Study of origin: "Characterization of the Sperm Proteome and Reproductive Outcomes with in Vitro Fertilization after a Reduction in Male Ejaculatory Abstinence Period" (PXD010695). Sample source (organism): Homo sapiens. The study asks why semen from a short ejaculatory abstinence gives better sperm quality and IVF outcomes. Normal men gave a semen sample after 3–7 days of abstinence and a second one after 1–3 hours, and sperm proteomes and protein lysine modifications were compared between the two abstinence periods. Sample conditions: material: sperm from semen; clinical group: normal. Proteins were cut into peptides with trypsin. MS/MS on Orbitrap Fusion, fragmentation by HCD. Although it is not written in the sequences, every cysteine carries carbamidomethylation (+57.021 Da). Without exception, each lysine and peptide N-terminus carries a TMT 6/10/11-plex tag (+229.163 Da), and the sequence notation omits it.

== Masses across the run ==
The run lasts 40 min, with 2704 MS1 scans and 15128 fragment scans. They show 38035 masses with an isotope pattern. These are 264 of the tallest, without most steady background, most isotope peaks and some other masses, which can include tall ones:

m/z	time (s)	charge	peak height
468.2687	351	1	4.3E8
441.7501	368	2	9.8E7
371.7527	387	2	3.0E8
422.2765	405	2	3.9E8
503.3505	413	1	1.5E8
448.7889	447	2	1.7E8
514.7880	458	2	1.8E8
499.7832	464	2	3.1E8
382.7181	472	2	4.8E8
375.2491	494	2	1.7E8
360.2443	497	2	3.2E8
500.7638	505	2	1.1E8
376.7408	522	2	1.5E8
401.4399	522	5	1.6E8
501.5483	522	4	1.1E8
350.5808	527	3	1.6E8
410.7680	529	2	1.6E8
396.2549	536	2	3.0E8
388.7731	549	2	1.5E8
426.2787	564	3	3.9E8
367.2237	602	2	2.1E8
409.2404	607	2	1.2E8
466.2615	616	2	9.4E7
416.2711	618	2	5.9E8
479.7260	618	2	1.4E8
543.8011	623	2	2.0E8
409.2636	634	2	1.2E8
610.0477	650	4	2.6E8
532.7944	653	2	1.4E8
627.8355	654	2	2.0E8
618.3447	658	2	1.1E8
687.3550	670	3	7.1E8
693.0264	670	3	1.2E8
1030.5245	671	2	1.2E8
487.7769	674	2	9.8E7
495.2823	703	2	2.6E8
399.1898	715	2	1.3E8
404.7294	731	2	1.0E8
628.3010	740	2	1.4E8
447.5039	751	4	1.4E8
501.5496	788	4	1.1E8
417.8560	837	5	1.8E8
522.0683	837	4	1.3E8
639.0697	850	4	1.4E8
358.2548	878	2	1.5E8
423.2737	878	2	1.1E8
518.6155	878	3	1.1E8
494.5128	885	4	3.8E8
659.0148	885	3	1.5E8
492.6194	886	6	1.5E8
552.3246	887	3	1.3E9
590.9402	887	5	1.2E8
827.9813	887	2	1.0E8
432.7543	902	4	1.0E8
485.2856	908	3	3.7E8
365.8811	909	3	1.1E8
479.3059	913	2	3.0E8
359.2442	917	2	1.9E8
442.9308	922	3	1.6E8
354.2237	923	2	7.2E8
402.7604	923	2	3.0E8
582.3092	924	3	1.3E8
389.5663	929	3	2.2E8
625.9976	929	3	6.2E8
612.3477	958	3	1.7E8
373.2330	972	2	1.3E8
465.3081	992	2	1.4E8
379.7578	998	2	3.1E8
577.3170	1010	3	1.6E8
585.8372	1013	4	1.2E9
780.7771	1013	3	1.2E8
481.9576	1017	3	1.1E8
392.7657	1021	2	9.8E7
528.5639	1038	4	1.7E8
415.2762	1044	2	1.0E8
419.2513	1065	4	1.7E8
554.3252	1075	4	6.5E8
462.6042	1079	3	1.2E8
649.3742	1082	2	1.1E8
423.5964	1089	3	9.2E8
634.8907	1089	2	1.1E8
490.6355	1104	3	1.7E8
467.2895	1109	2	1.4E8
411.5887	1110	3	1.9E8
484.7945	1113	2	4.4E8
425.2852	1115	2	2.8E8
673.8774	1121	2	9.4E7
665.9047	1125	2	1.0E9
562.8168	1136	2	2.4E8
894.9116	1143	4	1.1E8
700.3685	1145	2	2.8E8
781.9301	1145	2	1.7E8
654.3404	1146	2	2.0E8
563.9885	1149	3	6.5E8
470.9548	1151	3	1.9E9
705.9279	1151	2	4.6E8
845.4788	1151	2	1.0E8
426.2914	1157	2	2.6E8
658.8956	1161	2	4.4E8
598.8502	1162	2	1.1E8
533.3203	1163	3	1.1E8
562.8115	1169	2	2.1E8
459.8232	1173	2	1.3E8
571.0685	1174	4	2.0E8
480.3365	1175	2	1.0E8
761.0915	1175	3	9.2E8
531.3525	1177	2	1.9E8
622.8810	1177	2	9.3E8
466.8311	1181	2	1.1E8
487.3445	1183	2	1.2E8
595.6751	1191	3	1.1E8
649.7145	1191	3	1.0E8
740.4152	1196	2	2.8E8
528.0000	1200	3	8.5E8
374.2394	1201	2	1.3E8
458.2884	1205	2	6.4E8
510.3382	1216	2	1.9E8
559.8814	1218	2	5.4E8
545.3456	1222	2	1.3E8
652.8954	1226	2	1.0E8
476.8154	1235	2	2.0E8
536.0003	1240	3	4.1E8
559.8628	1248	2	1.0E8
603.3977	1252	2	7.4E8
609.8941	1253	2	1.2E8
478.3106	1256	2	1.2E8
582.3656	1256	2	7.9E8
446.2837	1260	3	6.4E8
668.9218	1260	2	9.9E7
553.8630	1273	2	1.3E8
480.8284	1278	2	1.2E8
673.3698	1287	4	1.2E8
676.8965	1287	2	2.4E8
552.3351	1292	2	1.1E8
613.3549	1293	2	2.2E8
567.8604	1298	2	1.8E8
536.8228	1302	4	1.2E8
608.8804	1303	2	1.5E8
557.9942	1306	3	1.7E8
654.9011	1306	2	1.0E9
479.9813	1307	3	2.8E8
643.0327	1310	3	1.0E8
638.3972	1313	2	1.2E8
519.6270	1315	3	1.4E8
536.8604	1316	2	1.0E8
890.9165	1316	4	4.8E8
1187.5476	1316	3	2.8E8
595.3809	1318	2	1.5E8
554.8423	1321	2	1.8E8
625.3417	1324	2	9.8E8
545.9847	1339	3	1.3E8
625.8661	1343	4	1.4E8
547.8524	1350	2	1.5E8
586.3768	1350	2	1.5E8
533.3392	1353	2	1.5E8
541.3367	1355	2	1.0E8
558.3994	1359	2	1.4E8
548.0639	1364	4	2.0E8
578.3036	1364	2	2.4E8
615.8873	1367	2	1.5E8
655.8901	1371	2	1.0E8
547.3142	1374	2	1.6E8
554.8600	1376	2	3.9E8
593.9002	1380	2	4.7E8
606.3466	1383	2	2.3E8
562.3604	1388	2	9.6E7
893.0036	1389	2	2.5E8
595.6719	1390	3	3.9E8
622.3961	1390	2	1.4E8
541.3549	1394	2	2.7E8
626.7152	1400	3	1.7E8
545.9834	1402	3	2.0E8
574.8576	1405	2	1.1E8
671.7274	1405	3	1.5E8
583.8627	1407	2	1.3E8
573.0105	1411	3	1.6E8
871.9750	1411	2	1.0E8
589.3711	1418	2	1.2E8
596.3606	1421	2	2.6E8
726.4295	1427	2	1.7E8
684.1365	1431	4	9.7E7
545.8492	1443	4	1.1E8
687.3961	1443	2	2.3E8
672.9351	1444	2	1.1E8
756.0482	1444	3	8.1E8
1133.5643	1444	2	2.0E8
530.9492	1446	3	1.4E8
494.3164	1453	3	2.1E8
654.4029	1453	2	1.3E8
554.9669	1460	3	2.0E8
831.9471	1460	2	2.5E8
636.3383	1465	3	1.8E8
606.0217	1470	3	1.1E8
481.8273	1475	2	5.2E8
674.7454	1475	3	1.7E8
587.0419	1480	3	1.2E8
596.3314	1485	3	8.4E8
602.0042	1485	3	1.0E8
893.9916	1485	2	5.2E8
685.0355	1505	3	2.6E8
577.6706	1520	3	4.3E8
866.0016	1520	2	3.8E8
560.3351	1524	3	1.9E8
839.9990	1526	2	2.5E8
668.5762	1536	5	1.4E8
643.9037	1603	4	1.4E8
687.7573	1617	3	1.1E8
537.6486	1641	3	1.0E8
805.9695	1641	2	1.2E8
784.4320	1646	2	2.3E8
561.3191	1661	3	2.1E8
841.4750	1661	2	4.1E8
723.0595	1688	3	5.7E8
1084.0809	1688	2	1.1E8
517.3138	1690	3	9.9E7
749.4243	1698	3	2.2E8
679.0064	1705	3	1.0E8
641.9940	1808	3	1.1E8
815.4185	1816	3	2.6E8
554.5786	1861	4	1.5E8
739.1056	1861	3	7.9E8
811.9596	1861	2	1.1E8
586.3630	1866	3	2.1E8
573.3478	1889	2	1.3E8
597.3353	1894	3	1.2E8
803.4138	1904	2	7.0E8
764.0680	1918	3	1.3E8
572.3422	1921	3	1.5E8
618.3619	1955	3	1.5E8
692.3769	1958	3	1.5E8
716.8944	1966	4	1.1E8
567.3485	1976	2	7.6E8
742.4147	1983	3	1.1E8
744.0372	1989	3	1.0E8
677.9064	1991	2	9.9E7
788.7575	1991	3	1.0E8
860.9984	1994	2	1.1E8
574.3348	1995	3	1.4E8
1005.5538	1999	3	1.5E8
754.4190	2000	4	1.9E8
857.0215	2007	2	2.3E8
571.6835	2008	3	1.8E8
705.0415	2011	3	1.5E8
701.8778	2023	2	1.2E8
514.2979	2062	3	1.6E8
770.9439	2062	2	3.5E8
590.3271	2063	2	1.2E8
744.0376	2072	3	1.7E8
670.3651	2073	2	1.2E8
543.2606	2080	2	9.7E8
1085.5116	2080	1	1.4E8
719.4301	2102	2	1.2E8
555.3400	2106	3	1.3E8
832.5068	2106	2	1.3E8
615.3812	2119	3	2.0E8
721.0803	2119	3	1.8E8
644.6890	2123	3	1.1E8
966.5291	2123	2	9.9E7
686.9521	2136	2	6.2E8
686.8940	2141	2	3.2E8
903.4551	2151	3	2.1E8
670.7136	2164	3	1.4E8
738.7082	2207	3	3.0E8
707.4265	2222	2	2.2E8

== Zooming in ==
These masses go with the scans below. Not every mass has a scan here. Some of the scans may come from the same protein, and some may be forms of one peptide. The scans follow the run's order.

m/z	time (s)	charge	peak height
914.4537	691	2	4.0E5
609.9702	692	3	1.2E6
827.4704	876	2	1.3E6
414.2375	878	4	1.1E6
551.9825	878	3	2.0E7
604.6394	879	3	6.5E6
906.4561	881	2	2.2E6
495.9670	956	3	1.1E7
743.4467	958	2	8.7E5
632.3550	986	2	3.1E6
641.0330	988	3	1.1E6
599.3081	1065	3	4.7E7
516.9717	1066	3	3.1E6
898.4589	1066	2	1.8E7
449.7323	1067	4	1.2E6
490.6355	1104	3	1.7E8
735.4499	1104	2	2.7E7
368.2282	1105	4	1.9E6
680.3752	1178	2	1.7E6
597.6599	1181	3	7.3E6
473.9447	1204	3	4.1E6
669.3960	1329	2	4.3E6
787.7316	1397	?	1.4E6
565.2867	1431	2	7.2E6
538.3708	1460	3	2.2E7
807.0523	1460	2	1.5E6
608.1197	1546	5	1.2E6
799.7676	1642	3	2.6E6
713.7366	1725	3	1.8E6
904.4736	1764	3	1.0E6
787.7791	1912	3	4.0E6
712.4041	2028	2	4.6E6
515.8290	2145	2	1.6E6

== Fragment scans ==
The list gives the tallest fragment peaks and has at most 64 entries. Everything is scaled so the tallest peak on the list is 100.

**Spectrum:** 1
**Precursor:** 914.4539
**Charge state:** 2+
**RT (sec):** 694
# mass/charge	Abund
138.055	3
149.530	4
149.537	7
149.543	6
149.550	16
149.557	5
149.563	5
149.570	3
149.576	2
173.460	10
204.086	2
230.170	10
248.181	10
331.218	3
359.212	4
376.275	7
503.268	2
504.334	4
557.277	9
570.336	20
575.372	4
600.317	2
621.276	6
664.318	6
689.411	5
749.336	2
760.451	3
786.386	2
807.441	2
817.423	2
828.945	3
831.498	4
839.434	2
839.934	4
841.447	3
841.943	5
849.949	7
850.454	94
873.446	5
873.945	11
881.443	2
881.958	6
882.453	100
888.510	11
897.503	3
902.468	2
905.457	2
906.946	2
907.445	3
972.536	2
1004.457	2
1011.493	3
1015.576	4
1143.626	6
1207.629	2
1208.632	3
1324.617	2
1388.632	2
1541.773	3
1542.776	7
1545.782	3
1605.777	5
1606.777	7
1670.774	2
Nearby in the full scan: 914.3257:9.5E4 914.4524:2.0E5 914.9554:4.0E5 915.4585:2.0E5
Putative IDs: {"EM[Oxidation]DQTM[Oxidation]AANAQK": "high"}
Matched peaks:
ion	m/z
tag ion	230.170
a1	331.218
b1	359.212
y1	376.275
y2	504.334
b3-CH4SO	557.277
y3	575.372
b3	621.276
y4	689.411
b4	749.336
y5	760.451
b5-CH4SO	786.386
precursor-CH4SO²⁺	882.453
b7-CH4SO	1004.457
y8-CH4SO	1015.576
y9-CH4SO	1143.626
y9	1207.629
b11-CH4SO	1388.632

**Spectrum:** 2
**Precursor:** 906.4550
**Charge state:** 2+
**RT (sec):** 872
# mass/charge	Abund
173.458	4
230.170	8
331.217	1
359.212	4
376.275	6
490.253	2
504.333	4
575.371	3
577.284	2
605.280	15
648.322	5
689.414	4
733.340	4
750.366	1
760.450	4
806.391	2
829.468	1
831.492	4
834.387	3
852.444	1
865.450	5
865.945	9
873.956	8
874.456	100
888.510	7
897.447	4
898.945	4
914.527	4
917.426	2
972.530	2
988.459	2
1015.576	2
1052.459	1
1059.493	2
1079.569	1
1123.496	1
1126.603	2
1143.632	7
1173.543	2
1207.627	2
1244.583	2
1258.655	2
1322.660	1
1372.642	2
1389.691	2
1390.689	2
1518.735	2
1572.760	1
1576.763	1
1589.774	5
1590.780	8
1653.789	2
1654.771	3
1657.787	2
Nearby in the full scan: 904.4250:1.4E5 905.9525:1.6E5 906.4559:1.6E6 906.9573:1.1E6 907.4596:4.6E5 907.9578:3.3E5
Compared with scan 1, the neutral mass is about 16.00 Da lighter. Recurring here: that scan's b1, y1, y2, y3, y4, y5 and y9. Moved by the same mass: scan 1's b3 to 605.280, b4 to 733.340.
Putative IDs: {"EMDQTM[Oxidation]AANAQK": "very high"}
Matched peaks:
ion	m/z
tag ion	230.170
a1	331.217
b1	359.212
y1	376.275
b2	490.253
y2	504.333
y3	575.371
a3	577.284
b3	605.280
y4	689.414
b4	733.340
y5	760.450
a5	806.391
y6	831.492
b5	834.387
precursor-CH4SO²⁺	874.456
precursor-H2O²⁺	897.447
y7-CH4SO	914.527
b6-CH4SO	917.426
b7-CH4SO	988.459
y8-CH4SO	1015.576
b7	1052.459
b8-CH4SO	1059.493
y8	1079.569
b8	1123.496
y9-CH4SO	1143.632
b9-CH4SO	1173.543
y9	1207.627
b10-CH4SO	1244.583
y10-CH4SO	1258.655
y10	1322.660
b11-CH4SO	1372.642
y11-CH4SO	1389.691
y11-CH4SO 13C	1390.689

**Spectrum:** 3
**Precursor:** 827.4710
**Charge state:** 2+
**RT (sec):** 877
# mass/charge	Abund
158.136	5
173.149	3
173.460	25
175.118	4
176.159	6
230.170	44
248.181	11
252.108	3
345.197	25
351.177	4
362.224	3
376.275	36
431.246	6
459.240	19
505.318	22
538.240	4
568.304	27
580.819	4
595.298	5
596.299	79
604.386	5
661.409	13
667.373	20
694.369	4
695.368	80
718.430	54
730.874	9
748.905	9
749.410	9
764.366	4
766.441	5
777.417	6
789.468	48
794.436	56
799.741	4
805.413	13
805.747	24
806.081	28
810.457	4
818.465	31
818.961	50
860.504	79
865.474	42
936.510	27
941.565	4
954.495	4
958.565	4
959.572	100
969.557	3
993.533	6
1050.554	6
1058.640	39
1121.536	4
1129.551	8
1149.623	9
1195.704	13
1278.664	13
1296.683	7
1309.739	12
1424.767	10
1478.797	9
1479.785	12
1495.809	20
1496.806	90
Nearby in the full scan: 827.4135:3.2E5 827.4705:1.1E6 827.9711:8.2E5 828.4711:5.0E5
Putative IDs: {"DNHVVAAGGVEK": "very high"}
Matched peaks:
ion	m/z
tag ion	230.170
NH internal	252.108
b1	345.197
NHV internal	351.177
y1	376.275
a2	431.246
b2	459.240
y2	505.318
a3	568.304
b3	596.299
y3	604.386
y4	661.409
a4	667.373
b4	695.368
y5	718.430
a5	766.441
b5-NH3	777.417
y6	789.468
b5	794.436
precursor-H2O²⁺	818.465
precursor-NH3²⁺	818.961
y7	860.504
b6	865.474
b7	936.510
y8-H2O	941.565
y8	959.572
b8	993.533
b9	1050.554
y9	1058.640
b10	1149.623
y10	1195.704
b11	1278.664
y11	1309.739

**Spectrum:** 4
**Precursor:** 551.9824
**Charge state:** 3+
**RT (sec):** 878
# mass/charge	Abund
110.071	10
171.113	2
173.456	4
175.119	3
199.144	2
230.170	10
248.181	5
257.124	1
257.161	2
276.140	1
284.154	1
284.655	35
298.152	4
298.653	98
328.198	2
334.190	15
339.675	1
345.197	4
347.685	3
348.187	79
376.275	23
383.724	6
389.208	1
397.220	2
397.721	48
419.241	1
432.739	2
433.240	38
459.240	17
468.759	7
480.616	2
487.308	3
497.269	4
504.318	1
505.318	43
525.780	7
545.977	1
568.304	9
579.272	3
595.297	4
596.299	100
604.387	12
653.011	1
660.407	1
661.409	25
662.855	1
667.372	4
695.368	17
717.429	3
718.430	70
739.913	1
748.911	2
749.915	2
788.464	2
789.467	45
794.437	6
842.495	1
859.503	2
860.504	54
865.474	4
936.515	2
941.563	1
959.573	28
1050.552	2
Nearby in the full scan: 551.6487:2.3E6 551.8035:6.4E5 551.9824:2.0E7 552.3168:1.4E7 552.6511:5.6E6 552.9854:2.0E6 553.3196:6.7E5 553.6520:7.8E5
Same neutral mass as scan 3, in a different charge state and at about the same time. Recurring here: scan 3's y1, y2, y3, y4, y5, y6, y7 and y8.
Putative IDs: {"DNHVVAAGGVEK": "very high"}
Matched peaks:
ion	m/z
immonium H	110.071
VA internal	171.113
VV internal	199.144
tag ion	230.170
AAGG internal	257.124
b3²⁺	298.653
b4-NH3²⁺	339.675
b1	345.197
b4²⁺	348.187
y1	376.275
b5-NH3²⁺	389.208
b5²⁺	397.721
b6²⁺	433.240
b2	459.240
b7²⁺	468.759
y2-H2O	487.308
b8²⁺	497.269
y2	505.318
b9²⁺	525.780
precursor-H2O³⁺	545.977
a3	568.304
b3-NH3	579.272
b3	596.299
y3	604.387
y4	661.409
a4	667.372
b4	695.368
y5	718.430
y6	789.467
b5	794.437
y7-H2O	842.495
y7	860.504
b6	865.474
b7	936.515
y8-H2O	941.563
y8	959.573
b9	1050.552

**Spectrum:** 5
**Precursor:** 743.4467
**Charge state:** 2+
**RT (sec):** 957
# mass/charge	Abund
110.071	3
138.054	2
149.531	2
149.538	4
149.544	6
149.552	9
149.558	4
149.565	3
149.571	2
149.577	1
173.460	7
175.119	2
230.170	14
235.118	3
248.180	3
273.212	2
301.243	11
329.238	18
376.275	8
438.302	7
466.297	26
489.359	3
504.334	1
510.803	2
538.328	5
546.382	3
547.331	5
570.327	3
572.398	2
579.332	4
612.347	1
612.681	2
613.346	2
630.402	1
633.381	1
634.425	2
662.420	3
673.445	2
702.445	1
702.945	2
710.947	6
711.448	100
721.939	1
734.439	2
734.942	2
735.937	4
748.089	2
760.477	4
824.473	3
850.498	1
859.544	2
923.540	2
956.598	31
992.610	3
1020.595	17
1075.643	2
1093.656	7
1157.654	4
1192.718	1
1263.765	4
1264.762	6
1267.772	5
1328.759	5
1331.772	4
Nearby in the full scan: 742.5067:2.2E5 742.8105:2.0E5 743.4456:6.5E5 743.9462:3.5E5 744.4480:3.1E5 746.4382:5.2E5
Putative IDs: {"VHPVSTM[Oxidation]IK": "very high"}
Matched peaks:
ion	m/z
immonium H	110.071
tag ion	230.170
a1	301.243
b1	329.238
y1	376.275
a2	438.302
b2	466.297
y2	489.359
y7²⁺	510.803
y8-CH4SO²⁺	547.331
y8-H2O²⁺	570.327
y3-CH4SO	572.398
y8²⁺	579.332
a4	634.425
b4	662.420
y4-CH4SO	673.445
precursor-CH4SO²⁺	711.448
precursor-H2O²⁺	734.439
precursor-H2O²⁺ 13C	734.942
y5-CH4SO	760.477
y5	824.473
b6	850.498
y6-CH4SO	859.544
y6	923.540
y7-CH4SO	956.598
y7	1020.595
y8-CH4SO	1093.656
y8	1157.654

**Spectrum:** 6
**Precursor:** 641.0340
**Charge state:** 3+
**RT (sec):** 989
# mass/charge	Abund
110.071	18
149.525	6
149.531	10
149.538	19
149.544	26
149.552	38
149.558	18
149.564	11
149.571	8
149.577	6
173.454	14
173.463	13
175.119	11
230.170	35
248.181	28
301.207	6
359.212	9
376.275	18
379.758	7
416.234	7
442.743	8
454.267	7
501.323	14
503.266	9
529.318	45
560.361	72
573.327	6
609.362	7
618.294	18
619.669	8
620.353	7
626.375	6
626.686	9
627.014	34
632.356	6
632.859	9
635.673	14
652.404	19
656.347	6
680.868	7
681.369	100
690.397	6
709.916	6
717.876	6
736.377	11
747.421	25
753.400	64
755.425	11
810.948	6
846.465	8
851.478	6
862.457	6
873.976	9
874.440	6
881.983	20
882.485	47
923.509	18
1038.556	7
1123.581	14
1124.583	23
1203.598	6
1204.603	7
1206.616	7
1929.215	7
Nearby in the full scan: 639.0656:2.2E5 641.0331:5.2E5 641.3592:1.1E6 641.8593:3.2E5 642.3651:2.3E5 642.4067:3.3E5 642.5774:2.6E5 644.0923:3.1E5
Putative IDs: {"ASDDGKLTDPSK": "high"}
Matched peaks:
ion	m/z
tag ion	230.170
b1	301.207
y1	376.275
b3	503.266
y3	560.361
b7²⁺	573.327
b4	618.294
y8²⁺	652.404
b9²⁺	681.369
y9²⁺	709.916
y11²⁺	810.948

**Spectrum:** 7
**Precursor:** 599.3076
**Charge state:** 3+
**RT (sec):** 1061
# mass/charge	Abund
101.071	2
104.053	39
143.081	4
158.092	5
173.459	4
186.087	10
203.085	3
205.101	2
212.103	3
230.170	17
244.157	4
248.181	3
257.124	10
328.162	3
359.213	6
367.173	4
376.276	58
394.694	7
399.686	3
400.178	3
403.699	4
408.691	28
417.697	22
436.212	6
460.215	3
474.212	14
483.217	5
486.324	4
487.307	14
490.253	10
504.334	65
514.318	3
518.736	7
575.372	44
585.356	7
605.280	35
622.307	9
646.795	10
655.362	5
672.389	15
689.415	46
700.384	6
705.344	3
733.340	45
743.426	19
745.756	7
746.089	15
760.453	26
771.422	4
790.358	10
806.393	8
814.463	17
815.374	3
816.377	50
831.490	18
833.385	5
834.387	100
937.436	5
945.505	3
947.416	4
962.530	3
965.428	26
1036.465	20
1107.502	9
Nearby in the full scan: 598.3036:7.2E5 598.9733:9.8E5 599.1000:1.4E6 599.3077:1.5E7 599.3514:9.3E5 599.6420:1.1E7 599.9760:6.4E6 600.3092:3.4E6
Against scan 2, this peptide measures about 15.99 Da lighter. Recurring here: that scan's b4, b5, y1, y2, y3, y4, y5 and y6. Moved by the same mass: scan 2's b7 to 1036.465, b8 to 1107.502.
Putative IDs: {"EMDQTMAANAQK": "very high"}
Matched peaks:
ion	m/z
immonium Q	101.071
immonium M	104.053
AA internal	143.081
AN-CO internal	158.092
AN internal	186.087
MA internal	203.085
tag ion	230.170
y2-NH3²⁺	244.157
AAN internal	257.124
AANA internal	328.162
b1	359.213
y1	376.276
y2-H2O	486.324
y2-NH3	487.307
b2	490.253
y2	504.334
y3	575.372
b3	605.280
y4-NH3	672.389
y4	689.415
a4	705.344
b4	733.340
y5-NH3	743.426
y5	760.453
a5	806.393
y6-NH3	814.463
b5-H2O	816.377
y6	831.490
b5	834.387
a6	937.436
y7-NH3	945.505
b6-H2O	947.416
y7	962.530
b6	965.428
b7	1036.465
b8	1107.502

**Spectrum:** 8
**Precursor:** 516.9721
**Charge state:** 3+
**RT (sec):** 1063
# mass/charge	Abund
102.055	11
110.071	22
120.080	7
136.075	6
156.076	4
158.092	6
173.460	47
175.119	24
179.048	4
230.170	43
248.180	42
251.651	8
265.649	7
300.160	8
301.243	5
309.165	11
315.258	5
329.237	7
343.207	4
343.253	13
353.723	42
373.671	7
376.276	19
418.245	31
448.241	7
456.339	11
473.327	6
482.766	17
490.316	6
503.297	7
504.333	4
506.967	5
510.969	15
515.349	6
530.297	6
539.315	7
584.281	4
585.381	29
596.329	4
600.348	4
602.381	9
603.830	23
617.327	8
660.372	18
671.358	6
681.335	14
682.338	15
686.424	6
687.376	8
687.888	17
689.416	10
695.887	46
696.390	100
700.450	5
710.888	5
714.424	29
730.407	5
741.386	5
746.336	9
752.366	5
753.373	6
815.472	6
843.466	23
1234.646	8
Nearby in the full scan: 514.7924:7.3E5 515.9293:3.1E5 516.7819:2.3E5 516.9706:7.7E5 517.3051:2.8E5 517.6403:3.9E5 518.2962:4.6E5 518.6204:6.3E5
Putative IDs: {"LLEEESSKR": "very high"}
Matched peaks:
ion	m/z
immonium E	102.055
y1-NH3	158.092
y1	175.119
tag ion	230.170
a1	315.258
b1	343.253
y4²⁺	353.723
y5²⁺	418.245
b2	456.339
y6²⁺	482.766
precursor-H2O³⁺	510.969
y2-NH3	515.349
b3	585.381
y3-NH3	602.381
y8²⁺	603.830
a4	686.424
y4-NH3	689.416
b4	714.424
a5	815.472
b5	843.466

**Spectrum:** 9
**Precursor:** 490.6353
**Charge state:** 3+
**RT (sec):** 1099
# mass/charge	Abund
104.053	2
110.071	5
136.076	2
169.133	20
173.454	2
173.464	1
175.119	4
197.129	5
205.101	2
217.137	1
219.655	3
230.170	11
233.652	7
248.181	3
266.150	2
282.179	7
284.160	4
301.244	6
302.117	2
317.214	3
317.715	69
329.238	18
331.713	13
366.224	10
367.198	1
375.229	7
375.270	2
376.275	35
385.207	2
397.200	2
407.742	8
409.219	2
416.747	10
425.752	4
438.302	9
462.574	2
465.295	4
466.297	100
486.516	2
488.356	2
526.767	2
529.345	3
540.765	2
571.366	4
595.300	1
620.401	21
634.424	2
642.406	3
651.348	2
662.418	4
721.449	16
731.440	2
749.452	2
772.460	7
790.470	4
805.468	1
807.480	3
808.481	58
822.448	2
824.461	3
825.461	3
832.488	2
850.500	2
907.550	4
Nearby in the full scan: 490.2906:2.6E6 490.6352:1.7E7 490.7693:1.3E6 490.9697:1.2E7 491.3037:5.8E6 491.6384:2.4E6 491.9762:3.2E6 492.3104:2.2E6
Against scan 5, this peptide measures about 15.99 Da lighter. The peaks in common include scan 5's b1, b2, b4, b6 and y1. Moved by the same mass: scan 5's y5 to 808.481, y6 to 907.550.
Putative IDs: {"VHPVSTMIK": "very high"}
Matched peaks:
ion	m/z
immonium M	104.053
immonium H	110.071
PV-CO internal	169.133
PV internal	197.129
tag ion	230.170
b2²⁺	233.652
PVS-H2O internal	266.150
b3²⁺	282.179
PVS internal	284.160
a1	301.244
b1	329.238
b4²⁺	331.713
b5-H2O²⁺	366.224
b5²⁺	375.229
y1	376.275
PVST internal	385.207
b6-H2O²⁺	416.747
b6²⁺	425.752
a2	438.302
b2	466.297
y3	620.401
a4	634.424
b4	662.418
y4	721.449
b5-H2O	731.440
b5	749.452
y5-H2O	790.470
y5	808.481
b6-H2O	832.488
b6	850.500
y6	907.550

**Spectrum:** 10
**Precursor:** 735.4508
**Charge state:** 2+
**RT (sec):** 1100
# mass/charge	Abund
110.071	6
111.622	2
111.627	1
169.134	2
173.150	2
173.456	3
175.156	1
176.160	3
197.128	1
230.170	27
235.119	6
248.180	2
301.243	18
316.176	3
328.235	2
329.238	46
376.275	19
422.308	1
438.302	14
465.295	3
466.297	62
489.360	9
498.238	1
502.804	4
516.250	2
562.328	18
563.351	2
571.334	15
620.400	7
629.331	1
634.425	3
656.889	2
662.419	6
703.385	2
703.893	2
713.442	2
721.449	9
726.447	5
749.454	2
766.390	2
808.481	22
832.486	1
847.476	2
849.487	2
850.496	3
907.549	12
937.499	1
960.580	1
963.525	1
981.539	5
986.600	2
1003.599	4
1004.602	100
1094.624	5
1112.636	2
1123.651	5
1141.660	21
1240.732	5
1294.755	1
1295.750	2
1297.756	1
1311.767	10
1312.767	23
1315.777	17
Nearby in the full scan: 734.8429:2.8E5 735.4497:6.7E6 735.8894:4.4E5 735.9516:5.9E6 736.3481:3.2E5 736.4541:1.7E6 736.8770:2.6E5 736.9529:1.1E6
The same neutral mass as scan 9, at another charge and at about the same time. The peaks in common include scan 9's b4, b5, b6, y1, y3, y4, y5 and y6.
Putative IDs: {"VHPVSTMIK": "very high"}
Matched peaks:
ion	m/z
immonium H	110.071
PV-CO internal	169.134
PV internal	197.128
tag ion	230.170
HP internal	235.119
a1	301.243
b1	329.238
y1	376.275
a2	438.302
b2	466.297
y2	489.360
y7²⁺	502.804
PVSTM internal	516.250
y8-H2O²⁺	562.328
b3	563.351
y8²⁺	571.334
y3	620.400
PVSTMI internal	629.331
a4	634.425
b4	662.419
y4	721.449
precursor-H2O²⁺	726.447
b5	749.454
y5	808.481
b6-H2O	832.486
b6	850.496
y6	907.549
b7-H2O	963.525
b7	981.539
y7-H2O	986.600
y7	1004.602
b8	1094.624
y8-H2O	1123.651
y8	1141.660

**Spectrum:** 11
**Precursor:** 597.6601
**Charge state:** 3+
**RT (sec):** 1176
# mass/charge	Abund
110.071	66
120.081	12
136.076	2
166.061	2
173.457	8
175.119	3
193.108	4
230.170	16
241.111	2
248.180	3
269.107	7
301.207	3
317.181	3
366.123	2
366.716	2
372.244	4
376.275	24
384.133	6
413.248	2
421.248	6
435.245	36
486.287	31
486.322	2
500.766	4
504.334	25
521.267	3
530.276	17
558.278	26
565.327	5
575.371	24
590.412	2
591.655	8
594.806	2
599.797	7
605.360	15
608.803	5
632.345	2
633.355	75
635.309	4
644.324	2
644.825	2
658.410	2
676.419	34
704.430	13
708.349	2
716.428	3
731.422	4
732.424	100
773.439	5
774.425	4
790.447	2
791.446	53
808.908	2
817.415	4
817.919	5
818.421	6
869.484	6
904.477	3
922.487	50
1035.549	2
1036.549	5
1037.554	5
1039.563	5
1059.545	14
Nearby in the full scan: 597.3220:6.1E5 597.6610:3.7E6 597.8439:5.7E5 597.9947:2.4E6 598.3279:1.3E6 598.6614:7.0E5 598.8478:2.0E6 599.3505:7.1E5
Putative IDs: {"AANFVHMDTAQK": "very high"}
Matched peaks:
ion	m/z
immonium H	110.071
immonium F	120.081
tag ion	230.170
HM-CO internal	241.111
HM internal	269.107
b1	301.207
b2	372.244
y1	376.275
HMD internal	384.133
b6²⁺	435.245
b3	486.287
y2-H2O	486.322
b7²⁺	500.766
y2	504.334
y7-H2O²⁺	521.267
y7²⁺	530.276
b8²⁺	558.278
y3	575.371
precursor-H2O³⁺	591.655
b9-H2O²⁺	599.797
a4	605.360
b9²⁺	608.803
b4	633.355
b10²⁺	644.324
y9-NH3²⁺	644.825
y4-H2O	658.410
y4	676.419
a5	704.430
b11²⁺	708.349
b5	732.424
y5-H2O	773.439
y5-NH3	774.425
y5	791.446
b6	869.484
y6-H2O	904.477
y6	922.487
y7	1059.545

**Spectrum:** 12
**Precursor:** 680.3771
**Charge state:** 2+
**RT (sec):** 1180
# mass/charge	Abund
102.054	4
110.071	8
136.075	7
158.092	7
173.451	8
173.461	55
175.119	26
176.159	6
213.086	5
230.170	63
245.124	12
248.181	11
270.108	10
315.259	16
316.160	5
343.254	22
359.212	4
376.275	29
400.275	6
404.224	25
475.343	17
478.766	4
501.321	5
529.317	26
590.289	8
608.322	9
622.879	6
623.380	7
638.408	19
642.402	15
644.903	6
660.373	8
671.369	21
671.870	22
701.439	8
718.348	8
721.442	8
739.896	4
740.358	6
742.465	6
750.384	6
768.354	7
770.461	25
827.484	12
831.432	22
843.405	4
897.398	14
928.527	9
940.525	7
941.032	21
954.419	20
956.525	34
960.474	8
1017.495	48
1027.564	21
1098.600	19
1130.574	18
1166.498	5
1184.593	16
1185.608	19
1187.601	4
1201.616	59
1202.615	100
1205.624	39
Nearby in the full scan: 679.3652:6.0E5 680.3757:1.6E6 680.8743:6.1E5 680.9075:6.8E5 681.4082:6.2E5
Putative IDs: {"LGELQGEAASR": "very high"}
Matched peaks:
ion	m/z
immonium E	102.054
y1-NH3	158.092
y1	175.119
tag ion	230.170
y2-NH3	245.124
a1	315.259
y3-NH3	316.160
b1	343.254
b2	400.275
y4	404.224
a3	501.321
b3	529.317
y6	590.289
b4	642.402
precursor-H2O²⁺	671.369
precursor-H2O²⁺ 13C	671.870
y7	718.348
a5	742.465
b5	770.461
b6	827.484
y8	831.432
a7	928.527
b7	956.525
y9	960.474
y10	1017.495
b8	1027.564
b9	1098.600

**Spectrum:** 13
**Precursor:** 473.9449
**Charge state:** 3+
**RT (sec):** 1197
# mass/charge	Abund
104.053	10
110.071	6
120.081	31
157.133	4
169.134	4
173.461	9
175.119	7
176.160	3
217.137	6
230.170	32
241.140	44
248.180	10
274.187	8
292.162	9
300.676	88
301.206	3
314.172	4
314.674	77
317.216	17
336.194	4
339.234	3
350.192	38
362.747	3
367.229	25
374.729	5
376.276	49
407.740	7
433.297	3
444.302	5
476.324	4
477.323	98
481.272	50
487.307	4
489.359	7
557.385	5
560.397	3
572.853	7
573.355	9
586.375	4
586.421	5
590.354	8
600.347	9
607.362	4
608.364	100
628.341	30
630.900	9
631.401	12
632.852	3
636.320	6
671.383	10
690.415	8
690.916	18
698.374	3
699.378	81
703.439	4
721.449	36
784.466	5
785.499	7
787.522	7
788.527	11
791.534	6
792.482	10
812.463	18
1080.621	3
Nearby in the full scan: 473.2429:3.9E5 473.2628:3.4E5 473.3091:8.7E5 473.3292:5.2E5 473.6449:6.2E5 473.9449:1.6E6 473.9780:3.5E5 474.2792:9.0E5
Putative IDs: {"HNFAIMTK": "very high"}
Matched peaks:
ion	m/z
immonium M	104.053
immonium H	110.071
immonium F	120.081
tag ion	230.170
b2²⁺	241.140
b3²⁺	314.674
a1	339.234
b4²⁺	350.192
b1	367.229
y1	376.276
y2	477.323
b2	481.272
y3-H2O	590.354
a3	600.347
y3	608.364
b3	628.341
a4	671.383
b4	699.378
y4-H2O	703.439
y4	721.449
a5	784.466
y5	792.482
b5	812.463

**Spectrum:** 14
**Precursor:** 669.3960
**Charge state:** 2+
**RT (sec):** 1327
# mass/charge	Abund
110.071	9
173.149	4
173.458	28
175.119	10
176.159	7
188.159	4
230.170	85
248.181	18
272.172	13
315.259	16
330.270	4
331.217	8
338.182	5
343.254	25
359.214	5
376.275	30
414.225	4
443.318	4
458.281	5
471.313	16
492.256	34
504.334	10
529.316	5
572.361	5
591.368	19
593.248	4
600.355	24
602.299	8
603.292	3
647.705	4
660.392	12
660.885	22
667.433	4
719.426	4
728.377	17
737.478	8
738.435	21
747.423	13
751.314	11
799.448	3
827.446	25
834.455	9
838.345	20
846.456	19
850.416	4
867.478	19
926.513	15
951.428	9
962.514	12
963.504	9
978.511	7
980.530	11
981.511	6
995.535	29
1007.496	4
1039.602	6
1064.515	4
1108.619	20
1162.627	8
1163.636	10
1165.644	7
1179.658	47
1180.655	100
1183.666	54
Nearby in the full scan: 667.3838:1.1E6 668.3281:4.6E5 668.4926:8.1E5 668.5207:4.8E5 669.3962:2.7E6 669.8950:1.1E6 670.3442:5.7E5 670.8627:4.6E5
Putative IDs: {"LQEFSQK": "very high"}
Matched peaks:
ion	m/z
tag ion	230.170
a1	315.259
b1	343.254
y1	376.275
a2	443.318
b2	471.313
y2	504.334
a3	572.361
y3	591.368
b3	600.355
precursor-H2O²⁺	660.392
precursor-NH3²⁺	660.885
a4	719.426
y4	738.435
b4	747.423
b5	834.455
y5	867.478
b6	962.514
y6-NH3	978.511
y6	995.535

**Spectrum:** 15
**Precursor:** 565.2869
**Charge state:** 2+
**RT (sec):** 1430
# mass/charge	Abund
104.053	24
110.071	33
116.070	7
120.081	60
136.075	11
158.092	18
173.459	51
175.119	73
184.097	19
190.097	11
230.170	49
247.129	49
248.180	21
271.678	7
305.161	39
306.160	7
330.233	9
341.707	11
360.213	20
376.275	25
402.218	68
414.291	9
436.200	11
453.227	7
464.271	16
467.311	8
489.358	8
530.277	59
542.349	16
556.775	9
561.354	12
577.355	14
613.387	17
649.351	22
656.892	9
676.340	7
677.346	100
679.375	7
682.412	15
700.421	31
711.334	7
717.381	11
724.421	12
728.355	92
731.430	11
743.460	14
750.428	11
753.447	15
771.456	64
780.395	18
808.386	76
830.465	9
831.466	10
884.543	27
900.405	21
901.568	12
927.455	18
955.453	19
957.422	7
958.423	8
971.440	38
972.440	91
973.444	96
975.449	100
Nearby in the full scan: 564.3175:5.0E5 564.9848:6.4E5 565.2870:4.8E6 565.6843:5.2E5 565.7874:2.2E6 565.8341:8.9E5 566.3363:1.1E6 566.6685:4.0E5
Putative IDs: {"GDQFMFR": "very high"}
Matched peaks:
ion	m/z
immonium M	104.053
immonium F	120.081
y1-NH3	158.092
y1	175.119
tag ion	230.170
y2-NH3	305.161
b2	402.218
y3-NH3	436.200
y3	453.227
b3	530.277
precursor-NH3²⁺	556.775
a4	649.351
b4	677.346
y5-NH3	711.334
y5	728.355
a5	780.395
b5	808.386
a6	927.455
b6	955.453

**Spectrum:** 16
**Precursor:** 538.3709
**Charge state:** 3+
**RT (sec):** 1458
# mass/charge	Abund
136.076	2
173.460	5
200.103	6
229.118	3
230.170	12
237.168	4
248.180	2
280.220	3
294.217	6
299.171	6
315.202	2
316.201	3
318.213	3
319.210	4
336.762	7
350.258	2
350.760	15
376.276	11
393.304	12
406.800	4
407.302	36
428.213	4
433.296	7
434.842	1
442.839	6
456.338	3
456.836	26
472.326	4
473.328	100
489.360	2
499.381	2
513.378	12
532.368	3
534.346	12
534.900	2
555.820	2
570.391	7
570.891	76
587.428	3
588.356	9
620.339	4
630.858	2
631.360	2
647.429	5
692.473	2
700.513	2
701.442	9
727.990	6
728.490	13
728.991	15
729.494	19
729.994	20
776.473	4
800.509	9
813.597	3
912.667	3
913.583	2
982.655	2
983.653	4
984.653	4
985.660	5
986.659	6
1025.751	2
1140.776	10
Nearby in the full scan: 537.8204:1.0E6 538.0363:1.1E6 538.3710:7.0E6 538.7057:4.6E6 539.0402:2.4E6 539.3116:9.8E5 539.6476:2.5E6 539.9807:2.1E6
Putative IDs: {"KLIVLDPK": "very high"}
Matched peaks:
ion	m/z
LD internal	229.118
tag ion	230.170
y2²⁺	237.168
b1²⁺	294.217
b2²⁺	350.760
y1	376.276
b3²⁺	407.302
b4²⁺	456.836
y2	473.328
b5²⁺	513.378
precursor-H2O³⁺	532.368
b6²⁺	570.891
b1	587.428
y3	588.356
b2	700.513
y4	701.442
y5	800.509
b3	813.597
b4	912.667
b5	1025.751
b6	1140.776

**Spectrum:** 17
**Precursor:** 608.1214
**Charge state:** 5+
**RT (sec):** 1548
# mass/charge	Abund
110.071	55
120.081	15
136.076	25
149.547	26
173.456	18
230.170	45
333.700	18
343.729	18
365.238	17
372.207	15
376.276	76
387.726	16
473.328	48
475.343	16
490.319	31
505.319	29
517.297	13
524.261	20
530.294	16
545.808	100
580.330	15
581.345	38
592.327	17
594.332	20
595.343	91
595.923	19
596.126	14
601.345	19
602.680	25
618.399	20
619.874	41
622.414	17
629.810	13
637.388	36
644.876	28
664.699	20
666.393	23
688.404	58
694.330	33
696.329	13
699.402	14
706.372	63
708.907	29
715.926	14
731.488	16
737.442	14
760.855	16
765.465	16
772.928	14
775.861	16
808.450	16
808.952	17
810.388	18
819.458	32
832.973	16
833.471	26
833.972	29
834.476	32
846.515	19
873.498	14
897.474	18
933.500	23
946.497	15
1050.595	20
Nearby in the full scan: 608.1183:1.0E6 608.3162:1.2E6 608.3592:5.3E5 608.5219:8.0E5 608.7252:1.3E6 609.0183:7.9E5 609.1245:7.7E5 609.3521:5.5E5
Putative IDs: {"ARQYPWGVVQVENENHCDFVK as its M+3 isotope": "moderate"}
Matched peaks:
ion	m/z
immonium H	110.071
immonium F	120.081
immonium Y	136.076
tag ion	230.170
y1	376.276
y2	475.343
b8²⁺	594.332
y3	622.414
y9²⁺	696.329
y4	737.442
y10²⁺	760.855
y11²⁺	810.388
y5	897.474

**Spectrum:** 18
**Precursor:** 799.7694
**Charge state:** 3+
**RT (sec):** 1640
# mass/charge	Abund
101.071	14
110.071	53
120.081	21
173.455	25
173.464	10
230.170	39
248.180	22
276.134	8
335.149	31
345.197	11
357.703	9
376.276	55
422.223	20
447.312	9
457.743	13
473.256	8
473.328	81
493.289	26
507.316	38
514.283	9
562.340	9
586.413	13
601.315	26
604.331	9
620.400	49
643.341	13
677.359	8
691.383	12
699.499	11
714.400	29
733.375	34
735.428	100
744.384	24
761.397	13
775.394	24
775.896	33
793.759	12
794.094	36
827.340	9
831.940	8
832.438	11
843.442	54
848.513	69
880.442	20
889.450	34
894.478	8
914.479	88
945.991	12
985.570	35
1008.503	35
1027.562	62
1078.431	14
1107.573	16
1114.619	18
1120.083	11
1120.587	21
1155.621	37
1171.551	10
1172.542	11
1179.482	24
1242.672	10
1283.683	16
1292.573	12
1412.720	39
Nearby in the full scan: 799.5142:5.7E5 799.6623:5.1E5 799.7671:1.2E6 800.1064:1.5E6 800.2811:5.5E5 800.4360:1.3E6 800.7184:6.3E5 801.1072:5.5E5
Putative IDs: {"DQQLEALQQEHLDLMK": "very high"}
Matched peaks:
ion	m/z
immonium Q	101.071
immonium H	110.071
tag ion	230.170
b1	345.197
y1	376.276
b2	473.256
y6²⁺	493.289
y2	507.316
b3	601.315
y3	620.400
y9-NH3²⁺	677.359
b4	714.400
y4	735.428
b11²⁺	775.394
b11²⁺ 13C	775.896
precursor-H2O³⁺	793.759
precursor-NH3³⁺	794.094
b12²⁺	831.940
b12²⁺ 13C	832.438
b5	843.442
y5	848.513
b13-H2O²⁺	880.442
b13²⁺	889.450
b6	914.479
b14²⁺	945.991
y6	985.570
b7	1027.562
y7	1114.619
b8	1155.621
y8	1242.672
b9	1283.683
b10	1412.720

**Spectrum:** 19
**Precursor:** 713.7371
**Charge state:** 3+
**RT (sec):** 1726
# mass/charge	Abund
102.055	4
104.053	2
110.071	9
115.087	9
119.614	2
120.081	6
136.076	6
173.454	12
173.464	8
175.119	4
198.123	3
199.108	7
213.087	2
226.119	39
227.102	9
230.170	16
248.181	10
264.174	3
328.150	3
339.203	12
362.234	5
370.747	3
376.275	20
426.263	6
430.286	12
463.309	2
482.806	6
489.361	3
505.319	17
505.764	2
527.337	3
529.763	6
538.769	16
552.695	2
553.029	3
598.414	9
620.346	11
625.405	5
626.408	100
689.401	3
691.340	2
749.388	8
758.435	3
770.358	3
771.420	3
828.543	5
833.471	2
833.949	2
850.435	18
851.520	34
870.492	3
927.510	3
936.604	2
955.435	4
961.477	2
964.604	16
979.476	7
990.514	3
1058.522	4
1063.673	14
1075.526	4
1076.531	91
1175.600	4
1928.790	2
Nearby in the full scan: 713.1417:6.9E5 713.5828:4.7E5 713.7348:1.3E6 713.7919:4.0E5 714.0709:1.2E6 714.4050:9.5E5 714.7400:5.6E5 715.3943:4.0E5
Putative IDs: {"SLPVPQLVPETEDEK": "very high"}
Matched peaks:
ion	m/z
immonium E	102.055
PQ-CO internal	198.123
PE-CO internal	199.108
PQ internal	226.119
PE internal	227.102
tag ion	230.170
PET internal	328.150
PQL internal	339.203
y1	376.275
b2	430.286
y2	505.319
b3	527.337
y7-H2O²⁺	529.763
y7²⁺	538.769
a4	598.414
y3	620.346
b4	626.408
y4	749.388
y5	850.435
b6	851.520
a7	936.604
y6-H2O	961.477
b7	964.604
y6	979.476
y7-H2O	1058.522
b8	1063.673
y7	1076.531
y8	1175.600

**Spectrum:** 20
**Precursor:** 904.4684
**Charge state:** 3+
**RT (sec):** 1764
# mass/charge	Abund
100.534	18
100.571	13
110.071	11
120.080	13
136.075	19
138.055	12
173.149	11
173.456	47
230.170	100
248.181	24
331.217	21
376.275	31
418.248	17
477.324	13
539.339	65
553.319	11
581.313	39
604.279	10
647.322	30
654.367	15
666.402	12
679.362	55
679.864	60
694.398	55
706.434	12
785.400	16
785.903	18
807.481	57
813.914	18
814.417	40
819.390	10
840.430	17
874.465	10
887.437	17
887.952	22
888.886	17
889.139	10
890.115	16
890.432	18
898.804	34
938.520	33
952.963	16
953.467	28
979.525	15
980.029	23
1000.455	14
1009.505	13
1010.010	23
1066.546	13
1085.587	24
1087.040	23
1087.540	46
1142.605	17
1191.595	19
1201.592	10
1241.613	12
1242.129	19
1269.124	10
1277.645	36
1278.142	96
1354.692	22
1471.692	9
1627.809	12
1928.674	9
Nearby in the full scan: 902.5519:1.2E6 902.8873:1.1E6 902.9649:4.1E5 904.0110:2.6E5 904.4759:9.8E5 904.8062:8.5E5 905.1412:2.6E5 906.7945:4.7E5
Putative IDs: {"TSYIIMFGPDKCGEDYK": "high"}
Matched peaks:
ion	m/z
immonium F	120.080
immonium Y	136.075
tag ion	230.170
b1	331.217
y1	376.275
b2	418.248
y2	539.339
a3	553.319
b3	581.313
y3	654.367
a4	666.402
y7²⁺	679.362
y7²⁺ 13C	679.864
b4	694.398
y9²⁺	785.400
y9²⁺ 13C	785.903
b5	807.481
y10²⁺	813.914
y5	840.430
y11²⁺	887.437
precursor-NH3³⁺	898.804
b6	938.520
y12²⁺	952.963
y12²⁺ 13C	953.467
y6	1000.455
y13²⁺	1009.505
y13²⁺ 13C	1010.010
b7	1085.587
b15²⁺	1087.040
b15²⁺ 13C	1087.540
b8	1142.605
b10	1354.692

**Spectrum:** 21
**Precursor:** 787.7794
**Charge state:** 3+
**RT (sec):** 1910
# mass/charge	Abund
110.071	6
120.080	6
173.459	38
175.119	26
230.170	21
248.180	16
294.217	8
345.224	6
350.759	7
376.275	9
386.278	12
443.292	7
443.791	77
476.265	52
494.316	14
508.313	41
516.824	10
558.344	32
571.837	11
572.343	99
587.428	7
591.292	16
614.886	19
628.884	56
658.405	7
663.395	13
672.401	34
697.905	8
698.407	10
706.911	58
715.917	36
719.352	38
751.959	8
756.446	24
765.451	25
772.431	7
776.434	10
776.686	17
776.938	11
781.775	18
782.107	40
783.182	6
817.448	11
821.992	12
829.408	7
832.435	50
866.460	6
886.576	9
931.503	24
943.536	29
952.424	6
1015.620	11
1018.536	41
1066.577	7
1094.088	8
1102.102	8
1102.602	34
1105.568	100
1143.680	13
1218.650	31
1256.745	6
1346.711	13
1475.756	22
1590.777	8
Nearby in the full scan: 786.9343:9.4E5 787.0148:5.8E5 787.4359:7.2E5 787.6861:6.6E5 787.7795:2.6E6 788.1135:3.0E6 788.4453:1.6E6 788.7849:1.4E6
Putative IDs: {"KLADEQLSSVIQDMAVR": "very high"}
Matched peaks:
ion	m/z
y1	175.119
tag ion	230.170
b1²⁺	294.217
y3	345.224
b2²⁺	350.759
b3²⁺	386.278
b4²⁺	443.791
y4	476.265
b5²⁺	508.313
b6²⁺	572.343
b1	587.428
y5	591.292
b7²⁺	628.884
b8-H2O²⁺	663.395
b8²⁺	672.401
b9-H2O²⁺	706.911
b9²⁺	715.917
y6	719.352
b10-H2O²⁺	756.446
b10²⁺	765.451
precursor-H2O³⁺	781.775
precursor-NH3³⁺	782.107
b11²⁺	821.992
y7	832.435
b4	886.576
y8	931.503
b13²⁺	943.536
b5	1015.620
y9	1018.536
y10	1105.568
b6	1143.680
y11	1218.650
y12	1346.711
y13	1475.756
y14	1590.777

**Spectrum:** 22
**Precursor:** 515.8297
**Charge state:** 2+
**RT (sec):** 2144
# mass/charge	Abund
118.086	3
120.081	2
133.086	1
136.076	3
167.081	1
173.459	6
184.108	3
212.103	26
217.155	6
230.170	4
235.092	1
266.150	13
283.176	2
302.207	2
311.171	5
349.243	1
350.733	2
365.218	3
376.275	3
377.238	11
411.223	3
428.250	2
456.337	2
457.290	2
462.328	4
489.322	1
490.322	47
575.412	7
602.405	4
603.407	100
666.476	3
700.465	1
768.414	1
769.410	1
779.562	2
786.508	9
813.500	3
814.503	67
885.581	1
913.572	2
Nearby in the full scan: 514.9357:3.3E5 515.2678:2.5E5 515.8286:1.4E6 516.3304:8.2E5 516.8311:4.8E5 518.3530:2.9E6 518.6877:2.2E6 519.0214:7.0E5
Putative IDs: {"FIIPNVV": "very high"}
Matched peaks:
ion	m/z
y1	118.086
immonium F	120.081
PN-CO internal	184.108
PN internal	212.103
y2	217.155
tag ion	230.170
PNV internal	311.171
a1	349.243
b1	377.238
y4-NH3	411.223
y4	428.250
a2	462.328
b2	490.322
a3	575.412
b3	603.407
b4	700.465
a5	786.508
b5	814.503
a6	885.581
b6	913.572

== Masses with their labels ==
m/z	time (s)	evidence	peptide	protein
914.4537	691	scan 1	EM[Oxidation]DQTM[Oxidation]AANAQK	CMPK1
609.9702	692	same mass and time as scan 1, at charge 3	EM[Oxidation]DQTM[Oxidation]AANAQK	CMPK1
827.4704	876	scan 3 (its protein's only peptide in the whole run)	DNHVVAAGGVEK	QPRT (rests on one peptide)
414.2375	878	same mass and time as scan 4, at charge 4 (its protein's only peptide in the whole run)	DNHVVAAGGVEK	QPRT (rests on one peptide)
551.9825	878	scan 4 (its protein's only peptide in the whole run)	DNHVVAAGGVEK	QPRT (rests on one peptide)
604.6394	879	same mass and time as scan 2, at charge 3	EMDQTM[Oxidation]AANAQK	CMPK1
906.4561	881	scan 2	EMDQTM[Oxidation]AANAQK	CMPK1
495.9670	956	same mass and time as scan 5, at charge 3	VHPVSTM[Oxidation]IK	LDHA
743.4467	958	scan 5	VHPVSTM[Oxidation]IK	LDHA
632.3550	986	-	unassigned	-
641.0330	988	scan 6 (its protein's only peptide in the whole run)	ASDDGKLTDPSK	RAF1 (rests on one peptide)
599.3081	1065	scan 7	EMDQTMAANAQK	CMPK1
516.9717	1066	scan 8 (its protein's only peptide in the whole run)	LLEEESSKR	SWAP70 (rests on one peptide)
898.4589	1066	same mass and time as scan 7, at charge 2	EMDQTMAANAQK	CMPK1
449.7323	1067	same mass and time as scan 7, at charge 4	EMDQTMAANAQK	CMPK1
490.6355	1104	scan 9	VHPVSTMIK	LDHA
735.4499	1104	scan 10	VHPVSTMIK	LDHA
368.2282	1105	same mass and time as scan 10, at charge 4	VHPVSTMIK	LDHA
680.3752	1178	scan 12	LGELQGEAASR	GOLGA3
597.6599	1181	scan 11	AANFVHMDTAQK	CAMK4
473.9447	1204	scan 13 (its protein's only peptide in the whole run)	HNFAIMTK	CAB39L (rests on one peptide)
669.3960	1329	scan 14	LQEFSQK	ZPR1
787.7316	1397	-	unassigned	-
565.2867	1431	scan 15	GDQFMFR	CAMK4
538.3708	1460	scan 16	KLIVLDPK	CAMK4
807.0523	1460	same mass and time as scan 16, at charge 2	KLIVLDPK	CAMK4
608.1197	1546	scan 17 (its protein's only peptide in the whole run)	ARQYPWGVVQVENENHCDFVK as its M+3 isotope (uncertain)	SEPTIN8 (or a close relative), if the peptide is right (rests on one peptide)
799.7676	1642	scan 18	DQQLEALQQEHLDLMK	GOLGA3
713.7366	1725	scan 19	SLPVPQLVPETEDEK	ACOT7
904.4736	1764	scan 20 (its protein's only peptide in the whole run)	TSYIIMFGPDKCGEDYK	CLGN (rests on one peptide)
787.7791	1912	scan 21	KLADEQLSSVIQDMAVR	ABHD11
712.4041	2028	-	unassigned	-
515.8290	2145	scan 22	FIIPNVV	LDHA

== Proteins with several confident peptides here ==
- Scans 5, 9, 10 and 22: 2 peptides of L-lactate dehydrogenase A chain (LDHA, P00338). These scans cover residues 119-125 and 270-278 of its 332 residues.
- Scans 11, 15 and 16: 3 peptides of Calcium/calmodulin-dependent protein kinase type IV (CAMK4, Q16566). These scans cover residues 246-252, 279-286 and 304-315 of its 473 residues.
- Scans 12 and 18: 2 peptides of Golgin subfamily A member 3 (GOLGA3, Q08378). These scans cover residues 709-724 and 754-764 of its 1498 residues.